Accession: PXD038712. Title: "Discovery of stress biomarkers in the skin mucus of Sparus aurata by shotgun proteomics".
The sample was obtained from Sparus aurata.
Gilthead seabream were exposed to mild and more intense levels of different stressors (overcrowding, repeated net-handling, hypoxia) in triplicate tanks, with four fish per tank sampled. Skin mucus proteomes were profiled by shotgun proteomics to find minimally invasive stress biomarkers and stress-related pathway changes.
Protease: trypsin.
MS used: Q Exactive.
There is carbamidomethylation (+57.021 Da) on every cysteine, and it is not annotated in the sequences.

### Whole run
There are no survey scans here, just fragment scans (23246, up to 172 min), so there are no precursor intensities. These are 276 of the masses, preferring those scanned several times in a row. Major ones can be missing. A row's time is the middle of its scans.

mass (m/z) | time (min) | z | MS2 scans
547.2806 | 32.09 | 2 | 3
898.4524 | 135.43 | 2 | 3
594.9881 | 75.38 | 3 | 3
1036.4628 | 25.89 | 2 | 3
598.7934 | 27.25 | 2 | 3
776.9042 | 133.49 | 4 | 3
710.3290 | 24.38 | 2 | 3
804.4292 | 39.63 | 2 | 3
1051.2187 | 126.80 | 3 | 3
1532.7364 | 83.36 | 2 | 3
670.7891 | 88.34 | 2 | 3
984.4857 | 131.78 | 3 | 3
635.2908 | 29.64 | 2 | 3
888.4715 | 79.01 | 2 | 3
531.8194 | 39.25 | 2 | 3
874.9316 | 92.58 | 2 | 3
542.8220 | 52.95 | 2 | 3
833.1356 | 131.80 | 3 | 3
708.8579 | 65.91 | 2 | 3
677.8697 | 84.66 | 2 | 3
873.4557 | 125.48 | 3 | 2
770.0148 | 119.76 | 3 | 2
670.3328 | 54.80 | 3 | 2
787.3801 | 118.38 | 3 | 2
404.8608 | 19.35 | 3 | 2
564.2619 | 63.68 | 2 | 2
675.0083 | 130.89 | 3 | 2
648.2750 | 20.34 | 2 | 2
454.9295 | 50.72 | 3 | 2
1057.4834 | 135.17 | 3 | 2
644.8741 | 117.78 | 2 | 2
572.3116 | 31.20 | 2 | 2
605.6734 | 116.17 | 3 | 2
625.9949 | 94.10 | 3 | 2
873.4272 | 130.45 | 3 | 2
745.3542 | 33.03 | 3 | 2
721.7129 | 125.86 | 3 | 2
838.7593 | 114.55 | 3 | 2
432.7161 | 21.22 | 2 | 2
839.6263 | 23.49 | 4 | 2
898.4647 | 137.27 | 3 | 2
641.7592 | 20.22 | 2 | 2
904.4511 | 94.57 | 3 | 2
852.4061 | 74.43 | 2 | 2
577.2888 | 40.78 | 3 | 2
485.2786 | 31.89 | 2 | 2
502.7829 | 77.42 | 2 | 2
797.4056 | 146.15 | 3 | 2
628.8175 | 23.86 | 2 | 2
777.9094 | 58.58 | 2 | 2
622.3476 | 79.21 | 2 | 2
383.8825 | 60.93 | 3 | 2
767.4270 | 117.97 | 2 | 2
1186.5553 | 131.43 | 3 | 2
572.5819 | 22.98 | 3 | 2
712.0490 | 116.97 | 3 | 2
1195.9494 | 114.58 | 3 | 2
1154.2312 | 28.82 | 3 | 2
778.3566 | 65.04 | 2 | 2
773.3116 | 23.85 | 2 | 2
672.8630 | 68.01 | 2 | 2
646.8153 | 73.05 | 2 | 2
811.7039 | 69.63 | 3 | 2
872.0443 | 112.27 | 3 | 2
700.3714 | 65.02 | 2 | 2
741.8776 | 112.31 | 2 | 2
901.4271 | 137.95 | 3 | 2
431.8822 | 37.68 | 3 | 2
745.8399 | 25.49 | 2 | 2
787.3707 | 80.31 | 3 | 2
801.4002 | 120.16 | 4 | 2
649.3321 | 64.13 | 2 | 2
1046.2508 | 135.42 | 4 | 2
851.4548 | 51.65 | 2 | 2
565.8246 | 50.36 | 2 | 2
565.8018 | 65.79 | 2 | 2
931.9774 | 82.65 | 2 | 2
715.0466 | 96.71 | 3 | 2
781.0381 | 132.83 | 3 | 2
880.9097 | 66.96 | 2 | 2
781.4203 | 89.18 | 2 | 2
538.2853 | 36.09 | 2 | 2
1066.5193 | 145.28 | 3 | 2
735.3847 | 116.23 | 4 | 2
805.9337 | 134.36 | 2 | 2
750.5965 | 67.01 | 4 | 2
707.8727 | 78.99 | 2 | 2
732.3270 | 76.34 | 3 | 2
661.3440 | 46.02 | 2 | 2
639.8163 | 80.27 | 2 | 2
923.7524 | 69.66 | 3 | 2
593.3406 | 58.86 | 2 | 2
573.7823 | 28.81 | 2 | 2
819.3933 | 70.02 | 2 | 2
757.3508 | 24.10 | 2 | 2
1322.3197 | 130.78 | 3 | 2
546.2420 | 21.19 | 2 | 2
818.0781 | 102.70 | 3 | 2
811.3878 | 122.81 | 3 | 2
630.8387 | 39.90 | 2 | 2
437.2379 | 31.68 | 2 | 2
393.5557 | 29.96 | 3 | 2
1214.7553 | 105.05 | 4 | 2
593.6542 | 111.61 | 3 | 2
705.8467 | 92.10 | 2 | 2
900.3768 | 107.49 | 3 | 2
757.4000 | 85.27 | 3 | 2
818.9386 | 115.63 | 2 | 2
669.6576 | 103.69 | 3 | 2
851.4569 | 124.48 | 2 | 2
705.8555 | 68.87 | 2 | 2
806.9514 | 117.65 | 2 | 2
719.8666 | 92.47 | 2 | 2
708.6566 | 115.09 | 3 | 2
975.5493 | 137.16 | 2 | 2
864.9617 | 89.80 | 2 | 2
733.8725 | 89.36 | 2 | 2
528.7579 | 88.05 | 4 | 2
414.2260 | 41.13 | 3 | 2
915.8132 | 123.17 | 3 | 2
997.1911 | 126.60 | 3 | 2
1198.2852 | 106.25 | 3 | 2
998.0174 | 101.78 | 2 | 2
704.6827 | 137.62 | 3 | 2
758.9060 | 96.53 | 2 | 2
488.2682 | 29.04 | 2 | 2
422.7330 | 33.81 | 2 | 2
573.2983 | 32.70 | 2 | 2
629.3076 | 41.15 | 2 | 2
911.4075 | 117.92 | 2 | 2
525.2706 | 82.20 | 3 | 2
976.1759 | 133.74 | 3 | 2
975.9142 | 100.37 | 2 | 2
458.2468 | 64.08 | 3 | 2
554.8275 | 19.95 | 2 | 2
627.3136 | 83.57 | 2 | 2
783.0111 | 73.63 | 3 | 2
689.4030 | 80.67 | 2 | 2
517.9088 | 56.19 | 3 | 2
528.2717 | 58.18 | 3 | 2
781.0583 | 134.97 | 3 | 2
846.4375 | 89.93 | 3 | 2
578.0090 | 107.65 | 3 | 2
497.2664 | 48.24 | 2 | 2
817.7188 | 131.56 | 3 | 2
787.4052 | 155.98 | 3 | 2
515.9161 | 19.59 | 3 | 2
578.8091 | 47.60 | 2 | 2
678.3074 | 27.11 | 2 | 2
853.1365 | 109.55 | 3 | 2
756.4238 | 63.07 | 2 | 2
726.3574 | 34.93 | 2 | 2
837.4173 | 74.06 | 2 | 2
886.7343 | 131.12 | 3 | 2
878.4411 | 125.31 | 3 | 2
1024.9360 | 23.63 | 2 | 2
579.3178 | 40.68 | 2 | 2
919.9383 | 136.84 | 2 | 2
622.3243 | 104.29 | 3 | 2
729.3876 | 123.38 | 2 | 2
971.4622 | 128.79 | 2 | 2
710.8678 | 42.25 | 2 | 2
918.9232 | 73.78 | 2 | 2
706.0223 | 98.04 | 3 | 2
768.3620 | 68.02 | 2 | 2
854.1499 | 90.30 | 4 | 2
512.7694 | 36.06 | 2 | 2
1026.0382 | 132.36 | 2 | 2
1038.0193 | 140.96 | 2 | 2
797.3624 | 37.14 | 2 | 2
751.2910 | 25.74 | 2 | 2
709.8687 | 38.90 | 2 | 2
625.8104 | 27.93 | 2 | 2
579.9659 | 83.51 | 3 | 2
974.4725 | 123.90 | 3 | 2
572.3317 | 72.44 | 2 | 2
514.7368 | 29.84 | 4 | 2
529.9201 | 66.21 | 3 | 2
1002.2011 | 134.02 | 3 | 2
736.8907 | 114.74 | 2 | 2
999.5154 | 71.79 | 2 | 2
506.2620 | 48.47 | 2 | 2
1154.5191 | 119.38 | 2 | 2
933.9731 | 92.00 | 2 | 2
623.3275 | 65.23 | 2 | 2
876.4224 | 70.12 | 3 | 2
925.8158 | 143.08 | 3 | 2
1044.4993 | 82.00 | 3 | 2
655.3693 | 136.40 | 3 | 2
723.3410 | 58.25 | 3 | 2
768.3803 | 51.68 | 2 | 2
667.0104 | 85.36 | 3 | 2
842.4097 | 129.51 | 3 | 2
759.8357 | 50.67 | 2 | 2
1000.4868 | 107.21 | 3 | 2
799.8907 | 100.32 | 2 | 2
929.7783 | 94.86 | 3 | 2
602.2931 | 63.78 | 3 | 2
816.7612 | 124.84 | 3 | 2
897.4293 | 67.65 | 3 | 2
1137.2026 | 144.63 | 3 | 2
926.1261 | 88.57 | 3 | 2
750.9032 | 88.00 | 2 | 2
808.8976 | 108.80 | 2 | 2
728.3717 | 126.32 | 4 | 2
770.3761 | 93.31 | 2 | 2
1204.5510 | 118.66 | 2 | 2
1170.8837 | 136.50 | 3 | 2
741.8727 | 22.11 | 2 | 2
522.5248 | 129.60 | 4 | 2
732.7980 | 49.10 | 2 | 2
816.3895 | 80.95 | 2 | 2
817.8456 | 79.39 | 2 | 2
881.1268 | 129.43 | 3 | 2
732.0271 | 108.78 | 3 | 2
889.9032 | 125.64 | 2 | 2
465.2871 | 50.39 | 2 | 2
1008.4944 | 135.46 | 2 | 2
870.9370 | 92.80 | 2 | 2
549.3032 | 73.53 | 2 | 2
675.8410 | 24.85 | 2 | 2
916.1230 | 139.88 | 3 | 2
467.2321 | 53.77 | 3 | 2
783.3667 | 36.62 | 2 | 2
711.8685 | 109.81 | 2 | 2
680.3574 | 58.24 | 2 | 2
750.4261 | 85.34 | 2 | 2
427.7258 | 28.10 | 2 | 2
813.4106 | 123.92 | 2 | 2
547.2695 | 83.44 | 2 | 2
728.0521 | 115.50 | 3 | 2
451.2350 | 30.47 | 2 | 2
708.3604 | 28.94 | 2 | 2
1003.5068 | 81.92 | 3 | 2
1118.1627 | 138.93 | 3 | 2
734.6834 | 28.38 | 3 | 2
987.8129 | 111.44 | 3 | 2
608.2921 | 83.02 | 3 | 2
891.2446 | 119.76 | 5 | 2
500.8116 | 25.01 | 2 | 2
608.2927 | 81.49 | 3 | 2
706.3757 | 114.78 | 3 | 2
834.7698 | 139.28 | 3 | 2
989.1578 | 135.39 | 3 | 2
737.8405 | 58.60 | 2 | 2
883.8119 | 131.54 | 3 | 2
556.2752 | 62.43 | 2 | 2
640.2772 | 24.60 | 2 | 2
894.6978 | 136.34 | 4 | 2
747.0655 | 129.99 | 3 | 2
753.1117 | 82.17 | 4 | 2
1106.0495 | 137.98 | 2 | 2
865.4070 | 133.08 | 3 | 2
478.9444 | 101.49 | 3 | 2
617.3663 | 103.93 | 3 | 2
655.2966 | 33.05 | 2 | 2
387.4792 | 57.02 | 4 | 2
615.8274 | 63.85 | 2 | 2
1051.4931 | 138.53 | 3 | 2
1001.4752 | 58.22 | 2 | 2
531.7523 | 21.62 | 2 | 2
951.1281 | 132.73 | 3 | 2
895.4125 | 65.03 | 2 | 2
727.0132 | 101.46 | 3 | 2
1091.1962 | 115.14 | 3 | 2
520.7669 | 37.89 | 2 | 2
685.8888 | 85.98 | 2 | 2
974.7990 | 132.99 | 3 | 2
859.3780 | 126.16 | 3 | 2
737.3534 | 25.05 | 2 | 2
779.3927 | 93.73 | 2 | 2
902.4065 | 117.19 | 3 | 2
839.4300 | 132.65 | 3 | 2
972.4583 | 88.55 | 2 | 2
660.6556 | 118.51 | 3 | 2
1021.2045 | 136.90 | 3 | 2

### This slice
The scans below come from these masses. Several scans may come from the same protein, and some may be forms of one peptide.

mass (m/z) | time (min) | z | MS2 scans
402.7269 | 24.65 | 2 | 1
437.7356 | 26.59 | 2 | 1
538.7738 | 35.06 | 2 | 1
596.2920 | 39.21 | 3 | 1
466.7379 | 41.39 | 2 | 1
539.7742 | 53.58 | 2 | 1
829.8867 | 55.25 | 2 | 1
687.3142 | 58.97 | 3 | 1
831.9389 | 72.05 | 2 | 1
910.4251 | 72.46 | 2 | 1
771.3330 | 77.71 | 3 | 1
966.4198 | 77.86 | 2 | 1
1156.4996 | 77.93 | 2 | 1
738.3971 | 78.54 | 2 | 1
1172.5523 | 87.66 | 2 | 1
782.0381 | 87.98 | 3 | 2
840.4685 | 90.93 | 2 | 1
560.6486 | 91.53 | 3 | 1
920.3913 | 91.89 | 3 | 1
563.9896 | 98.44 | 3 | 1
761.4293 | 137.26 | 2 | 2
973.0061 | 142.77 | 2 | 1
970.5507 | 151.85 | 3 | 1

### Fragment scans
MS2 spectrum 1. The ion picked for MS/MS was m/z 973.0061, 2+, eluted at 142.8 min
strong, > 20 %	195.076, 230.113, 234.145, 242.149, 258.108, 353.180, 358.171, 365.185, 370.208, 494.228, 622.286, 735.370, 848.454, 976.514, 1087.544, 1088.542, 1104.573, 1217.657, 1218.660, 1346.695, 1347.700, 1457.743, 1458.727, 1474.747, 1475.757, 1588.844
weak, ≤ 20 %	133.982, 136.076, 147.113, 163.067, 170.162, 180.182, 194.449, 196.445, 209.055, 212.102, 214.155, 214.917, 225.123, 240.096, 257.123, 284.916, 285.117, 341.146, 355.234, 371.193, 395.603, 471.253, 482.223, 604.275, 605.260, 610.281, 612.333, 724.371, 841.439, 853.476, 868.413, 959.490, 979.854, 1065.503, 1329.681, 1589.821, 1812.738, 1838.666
Peptide matches: {"TQQLQELQQIIQEMSK": "99%"}
Peak assignments:
  147.11 y(1)
  212.10 b(2)-H2O
  214.16 int. QL-CO
  230.11 b(2)
  234.15 y(2)
  240.10 int. QE-H2O
  242.15 int. QL
  257.12 int. QQ
  258.11 int. QE
  341.15 b(3)-NH3
  353.18 int. LQE-H2O
  355.23 int. QII
  358.17 b(3)
  365.19 y(3)
  370.21 int. QQL
  371.19 int. LQE
  471.25 b(4)
  494.23 y(4)
  604.28 y(5)-H2O
  605.26 y(5)-NH3
  622.29 y(5)
  735.37 y(6)
  841.44 b(7)
  848.45 y(7)
  959.49 y(8)-NH3
  976.51 y(8)
  1087.54 y(9)-NH3
  1088.54 y(9)-NH3 isotope
  1104.57 y(9)
  1217.66 y(10)
  1218.66 y(10) isotope
  1329.68 y(11)-NH3
  1346.70 y(11)
  1347.70 y(11) isotope
  1474.75 y(12)
  1475.76 y(12) isotope

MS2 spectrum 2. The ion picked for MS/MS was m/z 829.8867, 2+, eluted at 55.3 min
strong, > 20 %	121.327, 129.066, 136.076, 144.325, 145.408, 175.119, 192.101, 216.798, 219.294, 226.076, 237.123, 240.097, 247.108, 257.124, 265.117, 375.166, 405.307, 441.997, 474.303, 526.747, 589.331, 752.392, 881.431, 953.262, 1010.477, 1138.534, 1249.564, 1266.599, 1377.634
Peptide matches: {"YTQQQEEYDSVLR": "99%"}
Peak assignments:
  136.08 imm Y
  175.12 y(1)
  237.12 a(2)
  247.11 b(2)-H2O
  257.12 int. QQ
  265.12 b(2)
  375.17 b(3)-H2O
  474.30 y(4)
  589.33 y(5)
  752.39 y(6)
  881.43 y(7)
  1010.48 y(8)
  1138.53 y(9)
  1249.56 y(10)-NH3
  1266.60 y(10)
  1377.63 y(11)-NH3

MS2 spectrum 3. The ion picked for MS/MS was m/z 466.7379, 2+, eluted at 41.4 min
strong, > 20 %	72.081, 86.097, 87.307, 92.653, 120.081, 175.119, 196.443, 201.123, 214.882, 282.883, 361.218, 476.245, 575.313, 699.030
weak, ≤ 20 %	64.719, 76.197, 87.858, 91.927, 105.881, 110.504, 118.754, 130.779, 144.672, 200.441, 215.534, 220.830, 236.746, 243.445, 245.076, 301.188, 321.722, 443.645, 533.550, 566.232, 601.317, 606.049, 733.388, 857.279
Peptide matches: {"EDIVDSVR": "99%"}
Peak assignments:
  72.08 imm V
  86.10 imm L/I
  175.12 y(1)
  245.08 b(2)
  361.22 y(3)
  476.25 y(4)
  575.31 y(5)

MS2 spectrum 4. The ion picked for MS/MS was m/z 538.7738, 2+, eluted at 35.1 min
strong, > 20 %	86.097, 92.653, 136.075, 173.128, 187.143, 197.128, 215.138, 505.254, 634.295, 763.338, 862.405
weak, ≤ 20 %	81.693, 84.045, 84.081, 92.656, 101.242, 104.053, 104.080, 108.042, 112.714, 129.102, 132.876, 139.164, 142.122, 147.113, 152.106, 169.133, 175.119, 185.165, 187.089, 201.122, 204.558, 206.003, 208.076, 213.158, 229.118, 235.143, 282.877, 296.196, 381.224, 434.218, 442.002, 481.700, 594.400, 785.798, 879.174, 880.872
Peptide matches: {"LTVEEACVR": "99%"}
Peak assignments:
  84.05 imm E-H2O
  86.10 imm L/I
  173.13 int. TV-CO
  175.12 y(1)
  187.14 a(2)
  197.13 b(2)-H2O
  201.12 int. TV
  215.14 b(2)
  229.12 int. VE
  296.20 b(3)-H2O
  434.22 y(3)
  505.25 y(4)
  634.30 y(5)
  763.34 y(6)
  862.41 y(7)

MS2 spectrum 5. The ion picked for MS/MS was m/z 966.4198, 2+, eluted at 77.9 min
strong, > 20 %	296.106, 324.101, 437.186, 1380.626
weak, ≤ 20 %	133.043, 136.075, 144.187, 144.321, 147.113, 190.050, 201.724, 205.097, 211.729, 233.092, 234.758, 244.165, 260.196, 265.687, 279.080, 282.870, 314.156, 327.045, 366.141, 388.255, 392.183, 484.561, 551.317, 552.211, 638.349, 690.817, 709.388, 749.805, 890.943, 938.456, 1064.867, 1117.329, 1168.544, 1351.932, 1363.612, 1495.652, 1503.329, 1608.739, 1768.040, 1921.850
Peptide matches: {"CYLDPDTENDASYGALK": "99%"}
Peak assignments:
  133.04 a(1)
  136.08 imm Y
  147.11 y(1)
  260.20 y(2)
  296.11 a(2)
  324.10 b(2)
  388.26 y(4)
  392.18 int. YLD
  437.19 b(3)
  551.32 y(5)
  552.21 b(4)
  638.35 y(6)
  690.82 y(13)++
  709.39 y(7)
  938.46 y(9)
  1168.54 y(11)
  1380.63 y(13)
  1495.65 y(14)
  1608.74 y(15)

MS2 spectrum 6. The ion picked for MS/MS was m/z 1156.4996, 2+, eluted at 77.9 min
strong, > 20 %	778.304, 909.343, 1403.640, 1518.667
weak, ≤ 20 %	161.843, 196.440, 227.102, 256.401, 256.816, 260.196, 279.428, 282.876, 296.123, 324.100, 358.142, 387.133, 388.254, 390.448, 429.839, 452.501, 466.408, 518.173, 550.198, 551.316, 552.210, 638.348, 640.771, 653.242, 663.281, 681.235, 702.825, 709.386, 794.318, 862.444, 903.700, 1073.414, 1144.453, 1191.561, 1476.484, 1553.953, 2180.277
Peptide matches: {"MPECYLDPDTEHDASYGALK": "99%"}
Peak assignments:
  227.10 int. PE
  260.20 y(2)
  324.10 int. CY
  358.14 b(3)
  387.13 int. PEC
  388.25 y(4)
  518.17 b(4)
  550.20 int. PECY
  551.32 y(5)
  552.21 int. CYLD
  638.35 y(6)
  653.24 a(5)
  663.28 int. PECYL
  681.24 b(5)
  709.39 y(7)
  778.30 int. PECYLD
  794.32 b(6)
  909.34 b(7)
  1191.56 y(11)
  1403.64 y(13)
  1518.67 y(14)

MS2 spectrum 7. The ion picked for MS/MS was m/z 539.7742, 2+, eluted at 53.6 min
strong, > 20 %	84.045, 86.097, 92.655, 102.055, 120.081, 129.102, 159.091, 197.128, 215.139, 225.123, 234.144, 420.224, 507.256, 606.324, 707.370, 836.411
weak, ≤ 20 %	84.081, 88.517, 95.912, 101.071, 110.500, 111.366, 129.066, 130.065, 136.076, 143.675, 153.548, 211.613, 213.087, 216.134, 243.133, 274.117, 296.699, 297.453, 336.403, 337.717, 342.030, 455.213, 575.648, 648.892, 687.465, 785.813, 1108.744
Peptide matches: {"ELETVSWSK": "99%"}
Peak assignments:
  84.05 imm E-H2O
  84.08 imm K-NH3
  86.10 imm L/I
  102.06 a(1)
  129.10 y(1)-H2O
  159.09 imm W
  215.14 a(2)
  216.13 y(2)-H2O
  225.12 b(2)-H2O
  234.14 y(2)
  243.13 b(2)
  274.12 int. SW
  420.22 y(3)
  455.21 b(4)-H2O
  507.26 y(4)
  606.32 y(5)
  707.37 y(6)
  836.41 y(7)

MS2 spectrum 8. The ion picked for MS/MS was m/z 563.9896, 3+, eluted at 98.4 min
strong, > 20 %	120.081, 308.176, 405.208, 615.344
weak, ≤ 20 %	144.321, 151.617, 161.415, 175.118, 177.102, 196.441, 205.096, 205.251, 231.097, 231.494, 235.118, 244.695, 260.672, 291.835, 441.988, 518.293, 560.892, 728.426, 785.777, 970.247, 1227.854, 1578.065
Peptide matches: {"TEPHTGLLLLPITER": "90%"}
Peak assignments:
  175.12 y(1)
  231.10 b(2)
  235.12 int. PH
  308.18 y(5)++
  405.21 y(3)
  518.29 y(4)
  615.34 y(5)
  728.43 y(6)

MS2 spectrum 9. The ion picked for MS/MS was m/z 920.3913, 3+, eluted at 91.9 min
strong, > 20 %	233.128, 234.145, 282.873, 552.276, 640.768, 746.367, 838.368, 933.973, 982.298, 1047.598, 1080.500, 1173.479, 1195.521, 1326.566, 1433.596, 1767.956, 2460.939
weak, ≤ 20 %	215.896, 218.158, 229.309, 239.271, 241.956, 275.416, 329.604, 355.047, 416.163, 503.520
Peptide matches: {"SEVVHGGGN[Deamidated]GYDPYMDGYNTYTFSK": "85%", "other": "15%"}
Peak assignments:
  234.15 y(2)
  552.28 b(5)
  746.37 y(6)
  838.37 b(9)
  1080.50 y(9)
  1173.48 b(12)
  1195.52 y(10)
  1326.57 y(11)
  1433.60 b(14)

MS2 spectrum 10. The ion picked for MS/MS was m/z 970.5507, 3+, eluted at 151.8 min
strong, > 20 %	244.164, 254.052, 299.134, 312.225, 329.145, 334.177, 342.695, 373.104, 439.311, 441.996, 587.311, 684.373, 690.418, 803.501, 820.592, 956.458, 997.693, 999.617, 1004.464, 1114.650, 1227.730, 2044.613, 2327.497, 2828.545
Peptide matches: {"N[Deamidated]TTLRLLQAQESVGGILDPVLSVFLPK": "70%", "NTTLRLLQAQ[Deamidated]ESVGGILDPVLSVFLPK": "5%", "NTTLRLLQAQESVGGILDPVLSVFLPK as its M+1 isotope": "5%", "NTTLRLLQ[Deamidated]AQESVGGILDPVLSVFLPK": "5%"}
Either deamidation, or the instrument picked a heavier isotope.
Peak assignments (top candidate):
  244.16 y(2)
  329.15 int. AQE
  334.18 int. SVF
  587.31 b(5)
  690.42 y(6)
  803.50 y(7)
  999.62 y(9)
  1114.65 y(10)
  1227.73 y(11)

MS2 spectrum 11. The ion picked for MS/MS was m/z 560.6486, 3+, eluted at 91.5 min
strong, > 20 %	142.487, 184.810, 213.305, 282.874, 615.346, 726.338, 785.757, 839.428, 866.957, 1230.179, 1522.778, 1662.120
Peptide matches: {"TESHTGLILLPITER": "60%", "other": "40%"}
Peak assignments:
  615.35 y(5)
  726.34 b(7)
  839.43 b(8)

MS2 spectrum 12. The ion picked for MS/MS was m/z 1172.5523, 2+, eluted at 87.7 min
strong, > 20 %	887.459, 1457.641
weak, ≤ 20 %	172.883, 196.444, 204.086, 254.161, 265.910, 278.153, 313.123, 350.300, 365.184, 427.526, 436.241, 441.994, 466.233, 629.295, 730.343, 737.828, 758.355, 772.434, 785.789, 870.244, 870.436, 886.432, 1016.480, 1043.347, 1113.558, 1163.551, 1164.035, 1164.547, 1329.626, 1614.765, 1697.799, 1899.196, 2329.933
Peptide matches: {"RPELYLDPESEEGVTYTSMK": "99%"}
Peak assignments:
  254.16 b(2)
  278.15 y(2)
  365.18 y(3)
  466.23 y(4)
  629.30 y(5)
  730.34 y(6)
  758.36 b(13)++
  772.43 b(6)
  870.44 b(7)-NH3
  886.43 y(8)
  887.46 b(7)
  1113.56 b(9)
  1163.55 precursor-H2O++
  1164.04 precursor-NH3++
  1164.55 precursor-NH3++ isotope
  1329.63 b(11)
  1457.64 y(13)
  1614.77 b(14)
  1697.80 b(15)-H2O

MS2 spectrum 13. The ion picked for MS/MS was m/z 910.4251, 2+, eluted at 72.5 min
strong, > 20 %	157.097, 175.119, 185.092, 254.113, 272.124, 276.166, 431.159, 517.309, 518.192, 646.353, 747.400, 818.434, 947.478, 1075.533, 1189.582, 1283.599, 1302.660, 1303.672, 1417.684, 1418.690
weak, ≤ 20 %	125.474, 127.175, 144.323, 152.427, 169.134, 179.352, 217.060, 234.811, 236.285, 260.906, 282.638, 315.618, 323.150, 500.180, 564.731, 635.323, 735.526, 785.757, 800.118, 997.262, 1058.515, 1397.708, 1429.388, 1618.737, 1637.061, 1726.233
Peptide matches: {"SPSMDLNQEATELQTR": "99%"}
Peak assignments:
  157.10 a(2)
  175.12 y(1)
  185.09 b(2)
  254.11 b(3)-H2O
  272.12 b(3)
  276.17 y(2)
  431.16 int. PSMD
  500.18 b(5)-H2O
  517.31 y(4)
  518.19 b(5)
  646.35 y(5)
  747.40 y(6)
  818.43 y(7)
  947.48 y(8)
  1058.52 y(9)-NH3
  1075.53 y(9)
  1189.58 y(10)
  1302.66 y(11)
  1303.67 y(11) isotope
  1417.68 y(12)
  1418.69 y(12) isotope
  1618.74 y(14)-NH3

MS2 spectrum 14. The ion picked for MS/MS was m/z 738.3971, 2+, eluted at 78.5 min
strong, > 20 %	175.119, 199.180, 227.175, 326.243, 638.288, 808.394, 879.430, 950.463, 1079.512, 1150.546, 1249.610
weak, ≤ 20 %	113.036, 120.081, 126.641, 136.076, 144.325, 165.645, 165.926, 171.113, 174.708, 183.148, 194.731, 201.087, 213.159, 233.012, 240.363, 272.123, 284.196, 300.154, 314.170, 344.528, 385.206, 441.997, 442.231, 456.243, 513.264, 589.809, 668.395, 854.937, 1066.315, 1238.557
Peptide matches: {"LLVAEAAAVGYQDR": "99%"}
Peak assignments:
  136.08 imm Y
  171.11 int. VA
  175.12 y(1)
  199.18 a(2)
  201.09 int. AE
  213.16 int. LV
  227.18 b(2)
  272.12 int. AEA
  284.20 int. LVA
  300.15 int. VAE
  326.24 b(3)
  638.29 y(5)
  668.40 b(7)
  808.39 y(7)
  879.43 y(8)
  950.46 y(9)
  1079.51 y(10)
  1150.55 y(11)
  1249.61 y(12)

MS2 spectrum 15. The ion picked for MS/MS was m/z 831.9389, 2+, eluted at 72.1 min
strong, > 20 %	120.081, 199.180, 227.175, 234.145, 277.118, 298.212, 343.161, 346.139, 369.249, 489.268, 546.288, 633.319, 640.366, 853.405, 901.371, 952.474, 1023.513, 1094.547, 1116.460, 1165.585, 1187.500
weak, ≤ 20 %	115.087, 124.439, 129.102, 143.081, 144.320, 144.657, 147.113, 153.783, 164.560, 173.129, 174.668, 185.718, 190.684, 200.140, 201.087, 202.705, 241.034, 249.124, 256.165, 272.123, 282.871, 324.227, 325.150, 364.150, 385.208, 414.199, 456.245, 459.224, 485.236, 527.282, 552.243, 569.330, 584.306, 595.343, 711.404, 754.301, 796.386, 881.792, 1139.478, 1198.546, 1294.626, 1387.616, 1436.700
Peptide matches: {"LLAAEAAAVGYSGPGTSK": "99%"}
Peak assignments:
  115.09 int. AA-CO
  129.10 y(1)-H2O
  143.08 int. AA
  147.11 y(1)
  199.18 a(2)
  201.09 int. AE
  227.18 b(2)
  234.15 y(2)
  256.17 int. LAA
  272.12 int. AAE
  298.21 b(3)
  343.16 int. AAEA
  369.25 b(4)
  385.21 int. LAAE
  489.27 y(5)
  546.29 y(6)
  569.33 b(6)
  633.32 y(7)
  640.37 b(7)
  711.40 b(8)
  796.39 y(8)
  853.41 y(9)
  952.47 y(10)
  1023.51 y(11)
  1094.55 y(12)
  1165.59 y(13)
  1294.63 y(14)
  1436.70 y(16)

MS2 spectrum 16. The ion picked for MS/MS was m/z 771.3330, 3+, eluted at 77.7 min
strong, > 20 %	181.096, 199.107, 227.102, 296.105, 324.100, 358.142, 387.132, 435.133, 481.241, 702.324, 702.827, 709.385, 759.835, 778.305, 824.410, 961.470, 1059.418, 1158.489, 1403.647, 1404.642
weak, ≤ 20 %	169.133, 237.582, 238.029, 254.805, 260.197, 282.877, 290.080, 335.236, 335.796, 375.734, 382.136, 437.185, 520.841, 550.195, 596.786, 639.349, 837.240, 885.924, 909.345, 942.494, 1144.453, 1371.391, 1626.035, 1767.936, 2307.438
Same neutral mass as scan 6, in a different charge state and at about the same time. The peaks in common include scan 6's b(3), b(7), y(2), y(7) and y(13).
Peptide matches: {"MPECYLDPDTEHDASYGALK": "90%"}
Peak assignments:
  260.20 y(2)
  358.14 b(3)
  382.14 int. EHD
  387.13 int. PEC
  437.19 int. CYL
  481.24 y(9)++
  550.20 int. PECY
  702.32 y(13)++
  709.39 y(7)
  759.84 y(14)++
  778.31 int. PECYLD
  824.41 y(8)
  909.35 b(7)
  961.47 y(9)
  1403.65 y(13)

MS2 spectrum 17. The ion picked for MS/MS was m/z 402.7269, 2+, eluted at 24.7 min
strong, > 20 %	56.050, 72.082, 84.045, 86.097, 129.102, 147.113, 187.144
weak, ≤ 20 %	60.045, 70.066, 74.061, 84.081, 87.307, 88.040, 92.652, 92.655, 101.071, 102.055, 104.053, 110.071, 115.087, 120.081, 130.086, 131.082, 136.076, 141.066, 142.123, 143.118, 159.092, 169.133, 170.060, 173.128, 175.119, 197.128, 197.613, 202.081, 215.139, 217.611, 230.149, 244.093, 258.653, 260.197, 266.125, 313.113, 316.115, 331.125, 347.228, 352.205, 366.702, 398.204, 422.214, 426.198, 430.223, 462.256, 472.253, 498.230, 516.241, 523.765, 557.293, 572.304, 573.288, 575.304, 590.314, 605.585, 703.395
Peptide matches: {"TIQDSLK": "98%"}
Peak assignments:
  60.05 imm S
  74.06 a(1)
  84.05 imm Q-NH3
  84.08 imm K-NH3
  86.10 imm L/I
  88.04 imm D
  101.07 imm Q
  129.10 y(1)-H2O
  130.09 y(1)-NH3
  147.11 y(1)
  187.14 a(2)
  197.13 b(2)-H2O
  215.14 b(2)
  244.09 int. QD
  260.20 y(2)
  313.11 int. QDS-H2O
  331.13 int. QDS
  347.23 y(3)
  352.21 y(6)++
  462.26 y(4)
  572.30 y(5)-H2O
  573.29 y(5)-NH3
  590.31 y(5)
  703.40 y(6)

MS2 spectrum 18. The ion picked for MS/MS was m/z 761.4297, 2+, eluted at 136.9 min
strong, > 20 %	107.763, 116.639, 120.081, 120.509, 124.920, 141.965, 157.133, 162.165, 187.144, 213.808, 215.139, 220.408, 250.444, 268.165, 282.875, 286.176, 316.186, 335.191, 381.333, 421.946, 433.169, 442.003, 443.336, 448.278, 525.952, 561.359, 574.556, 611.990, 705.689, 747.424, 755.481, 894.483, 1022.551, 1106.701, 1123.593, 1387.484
Peptide matches: {"AITLTQFADIITSK": "99%"}
Peak assignments:
  120.08 imm F
  157.13 a(2)
  187.14 int. IT-CO
  215.14 int. IT
  268.17 b(3)-H2O
  286.18 b(3)
  316.19 int. TLT
  335.19 y(3)
  448.28 y(4)
  561.36 y(5)
  747.42 y(7)
  894.48 y(8)
  1022.55 y(9)
  1123.59 y(10)

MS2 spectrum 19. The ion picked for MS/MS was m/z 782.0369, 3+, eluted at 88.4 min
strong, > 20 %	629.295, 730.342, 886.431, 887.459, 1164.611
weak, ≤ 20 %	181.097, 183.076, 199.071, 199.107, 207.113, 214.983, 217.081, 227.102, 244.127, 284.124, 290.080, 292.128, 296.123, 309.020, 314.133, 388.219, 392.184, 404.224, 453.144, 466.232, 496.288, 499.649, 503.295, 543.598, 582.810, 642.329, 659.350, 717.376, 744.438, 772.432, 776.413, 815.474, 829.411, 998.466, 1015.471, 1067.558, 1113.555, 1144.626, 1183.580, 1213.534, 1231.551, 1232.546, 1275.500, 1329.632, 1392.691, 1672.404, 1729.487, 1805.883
Same neutral mass as scan 12, in a different charge state. Recurring here: that scan's b(6), b(7), b(9), b(11), y(4), y(5), y(6) and y(8).
Peptide matches: {"RPELYLDPESEEGVTYTSMK": "99%"}
Peak assignments:
  199.07 int. ES-H2O
  199.11 int. PE-CO
  217.08 int. ES
  227.10 int. PE
  296.12 int. PES-H2O
  314.13 int. PES
  466.23 y(4)
  496.29 b(4)
  629.30 y(5)
  642.33 b(5)-NH3
  659.35 b(5)
  730.34 y(6)
  744.44 a(6)
  772.43 b(6)
  829.41 y(7)
  886.43 y(8)
  887.46 b(7)
  1015.47 y(9)
  1113.56 b(9)
  1213.53 y(11)-H2O
  1231.55 y(11)
  1232.55 y(11) isotope
  1329.63 b(11)

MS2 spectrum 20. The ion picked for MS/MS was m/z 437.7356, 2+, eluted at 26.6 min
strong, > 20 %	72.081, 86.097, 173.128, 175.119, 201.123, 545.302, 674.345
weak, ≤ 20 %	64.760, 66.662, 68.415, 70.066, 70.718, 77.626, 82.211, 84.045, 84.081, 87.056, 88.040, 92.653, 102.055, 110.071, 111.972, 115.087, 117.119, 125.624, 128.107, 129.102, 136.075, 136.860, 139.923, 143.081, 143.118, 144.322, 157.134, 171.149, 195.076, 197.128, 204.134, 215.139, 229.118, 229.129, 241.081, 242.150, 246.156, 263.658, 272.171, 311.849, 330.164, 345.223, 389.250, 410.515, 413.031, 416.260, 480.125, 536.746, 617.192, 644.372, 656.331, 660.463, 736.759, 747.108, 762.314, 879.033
Peptide matches: {"SLEEAVAR": "99%"}
Peak assignments:
  72.08 imm V
  84.05 imm E-H2O
  86.10 imm L/I
  102.06 imm E
  173.13 a(2)
  175.12 y(1)
  201.12 b(2)
  229.13 y(2)-NH3
  242.15 int. AVA
  246.16 y(2)
  330.16 b(3)
  345.22 y(3)
  416.26 y(4)
  545.30 y(5)
  656.33 y(6)-H2O
  674.35 y(6)

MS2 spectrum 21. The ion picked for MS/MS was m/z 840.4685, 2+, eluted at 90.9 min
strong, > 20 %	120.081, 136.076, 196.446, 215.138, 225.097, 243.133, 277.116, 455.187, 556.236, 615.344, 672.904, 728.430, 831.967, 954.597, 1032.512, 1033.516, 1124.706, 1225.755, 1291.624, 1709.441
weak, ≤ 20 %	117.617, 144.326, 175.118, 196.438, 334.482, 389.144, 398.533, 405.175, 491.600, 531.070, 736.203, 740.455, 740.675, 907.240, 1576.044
Peptide matches: {"TESHTGLILLPITER": "90%"}
Peak assignments:
  175.12 y(1)
  215.14 int. IT
  225.10 int. SH
  455.19 b(4)
  556.24 b(5)
  615.34 y(5)
  672.90 y(12)-H2O++
  728.43 y(6)
  831.97 precursor-NH3++
  954.60 y(8)
  1124.71 y(10)
  1225.76 y(11)

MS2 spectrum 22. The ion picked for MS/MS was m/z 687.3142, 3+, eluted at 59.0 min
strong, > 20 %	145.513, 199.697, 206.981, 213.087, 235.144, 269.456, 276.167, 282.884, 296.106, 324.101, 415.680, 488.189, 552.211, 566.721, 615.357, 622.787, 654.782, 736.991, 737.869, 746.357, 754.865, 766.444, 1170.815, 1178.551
Relative to scan 5, this peptide measures about 128.10 Da heavier. The peaks in common include scan 5's b(2) and b(4). Moved by the same mass, divided by the ion's charge: that scan's y(6) to 766.44 (y(7) here), y(13)++ to 754.87 (y(14)++ here).
Peptide matches: {"CYLDPDTENDASYGALKK": "60%", "other": "40%"}
Peak assignments:
  296.11 a(2)
  324.10 b(2)
  552.21 b(4)
  746.36 y(14)-NH3++
  754.87 y(14)++
  766.44 y(7)
  1178.55 y(11)-NH3

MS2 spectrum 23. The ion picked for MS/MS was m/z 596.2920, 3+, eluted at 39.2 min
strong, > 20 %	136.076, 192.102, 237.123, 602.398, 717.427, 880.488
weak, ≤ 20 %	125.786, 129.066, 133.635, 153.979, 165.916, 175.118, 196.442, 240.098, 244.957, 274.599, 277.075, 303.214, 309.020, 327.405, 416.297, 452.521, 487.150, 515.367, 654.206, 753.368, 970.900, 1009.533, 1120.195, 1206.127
Against scan 2, the neutral mass is about 128.10 Da heavier. Moved by the same mass: scan 2's y(1) to 303.21 (y(2) here), y(4) to 602.40 (y(5) here), y(5) to 717.43 (y(6) here), y(6) to 880.49 (y(7) here), y(7) to 1009.53 (y(8) here).
Peptide matches: {"YTQQQEEYDSVLRK": "99%"}
Peak assignments:
  136.08 imm Y
  237.12 a(2)
  303.21 y(2)
  416.30 y(3)
  515.37 y(4)
  602.40 y(5)
  717.43 y(6)
  753.37 y(12)-NH3++
  880.49 y(7)
  1009.53 y(8)

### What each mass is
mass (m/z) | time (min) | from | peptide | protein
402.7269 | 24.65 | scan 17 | TIQDSLK | Desmoplakin b (A0A671W225)
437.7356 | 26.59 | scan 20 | SLEEAVAR | Desmoplakin b (A0A671W225)
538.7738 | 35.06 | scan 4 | LTVEEACVR | Desmoplakin b (A0A671W225)
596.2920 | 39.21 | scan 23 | YTQQQEEYDSVLRK | Desmoplakin b (A0A671W225)
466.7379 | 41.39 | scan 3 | EDIVDSVR | COL6A3
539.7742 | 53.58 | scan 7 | ELETVSWSK | Desmoplakin b (A0A671W225)
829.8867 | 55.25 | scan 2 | YTQQQEEYDSVLR | Desmoplakin b (A0A671W225)
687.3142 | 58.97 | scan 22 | CYLDPDTENDASYGALKK (uncertain) | Desmoplakin b (A0A671W225), if the peptide is right
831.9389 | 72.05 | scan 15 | LLAAEAAAVGYSGPGTSK | Desmoplakin b (A0A671W225)
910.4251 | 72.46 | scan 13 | SPSMDLNQEATELQTR | Desmoplakin b (A0A671W225)
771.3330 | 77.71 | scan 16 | MPECYLDPDTEHDASYGALK | Desmoplakin b (A0A671W225)
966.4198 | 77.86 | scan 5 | CYLDPDTENDASYGALK | Desmoplakin b (A0A671W225)
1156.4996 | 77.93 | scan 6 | MPECYLDPDTEHDASYGALK | Desmoplakin b (A0A671W225)
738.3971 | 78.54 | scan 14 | LLVAEAAAVGYQDR | Desmoplakin b (A0A671W225)
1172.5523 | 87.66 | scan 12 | RPELYLDPESEEGVTYTSMK | Desmoplakin b (A0A671W225)
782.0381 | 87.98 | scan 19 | RPELYLDPESEEGVTYTSMK | Desmoplakin b (A0A671W225)
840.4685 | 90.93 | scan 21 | TESHTGLILLPITER | Desmoplakin b (A0A671W225)
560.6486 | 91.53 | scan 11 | TESHTGLILLPITER (uncertain) | Desmoplakin b (A0A671W225), if the peptide is right
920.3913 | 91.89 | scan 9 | SEVVHGGGN[Deamidated]GYDPYMDGYNTYTFSK | Desmoplakin b (A0A671W225)
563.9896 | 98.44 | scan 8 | TEPHTGLLLLPITER | Desmoplakin b (A0A671W225)
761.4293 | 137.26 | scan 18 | AITLTQFADIITSK | Desmoplakin b (A0A671W225)
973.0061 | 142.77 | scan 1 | TQQLQELQQIIQEMSK | Desmoplakin b (A0A671W225)
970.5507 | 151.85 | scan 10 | N[Deamidated]TTLRLLQAQESVGGILDPVLSVFLPK (uncertain) | Desmoplakin b (A0A671W225)

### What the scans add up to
- Scans 1, 2, 4, 5, 6, 7, 8, 9, 10, 12, 13, 14, 15, 16, 17, 18, 19, 20, 21 and 23: 18 peptides of Desmoplakin b (LOC115591463, A0A671W225). These scans cover residues 33-57, 290-305, 1082-1097, 1152-1159, 1227-1240, 1244-1252, 1576-1593, 1609-1635, 1655-1674, 1800-1808, 1922-1936, 2630-2646, 3034-3047, 3356-3375, 3380-3394, 4224-4237 and 4550-4556 of its 4676 residues. Scans 11 and 22 may belong here too.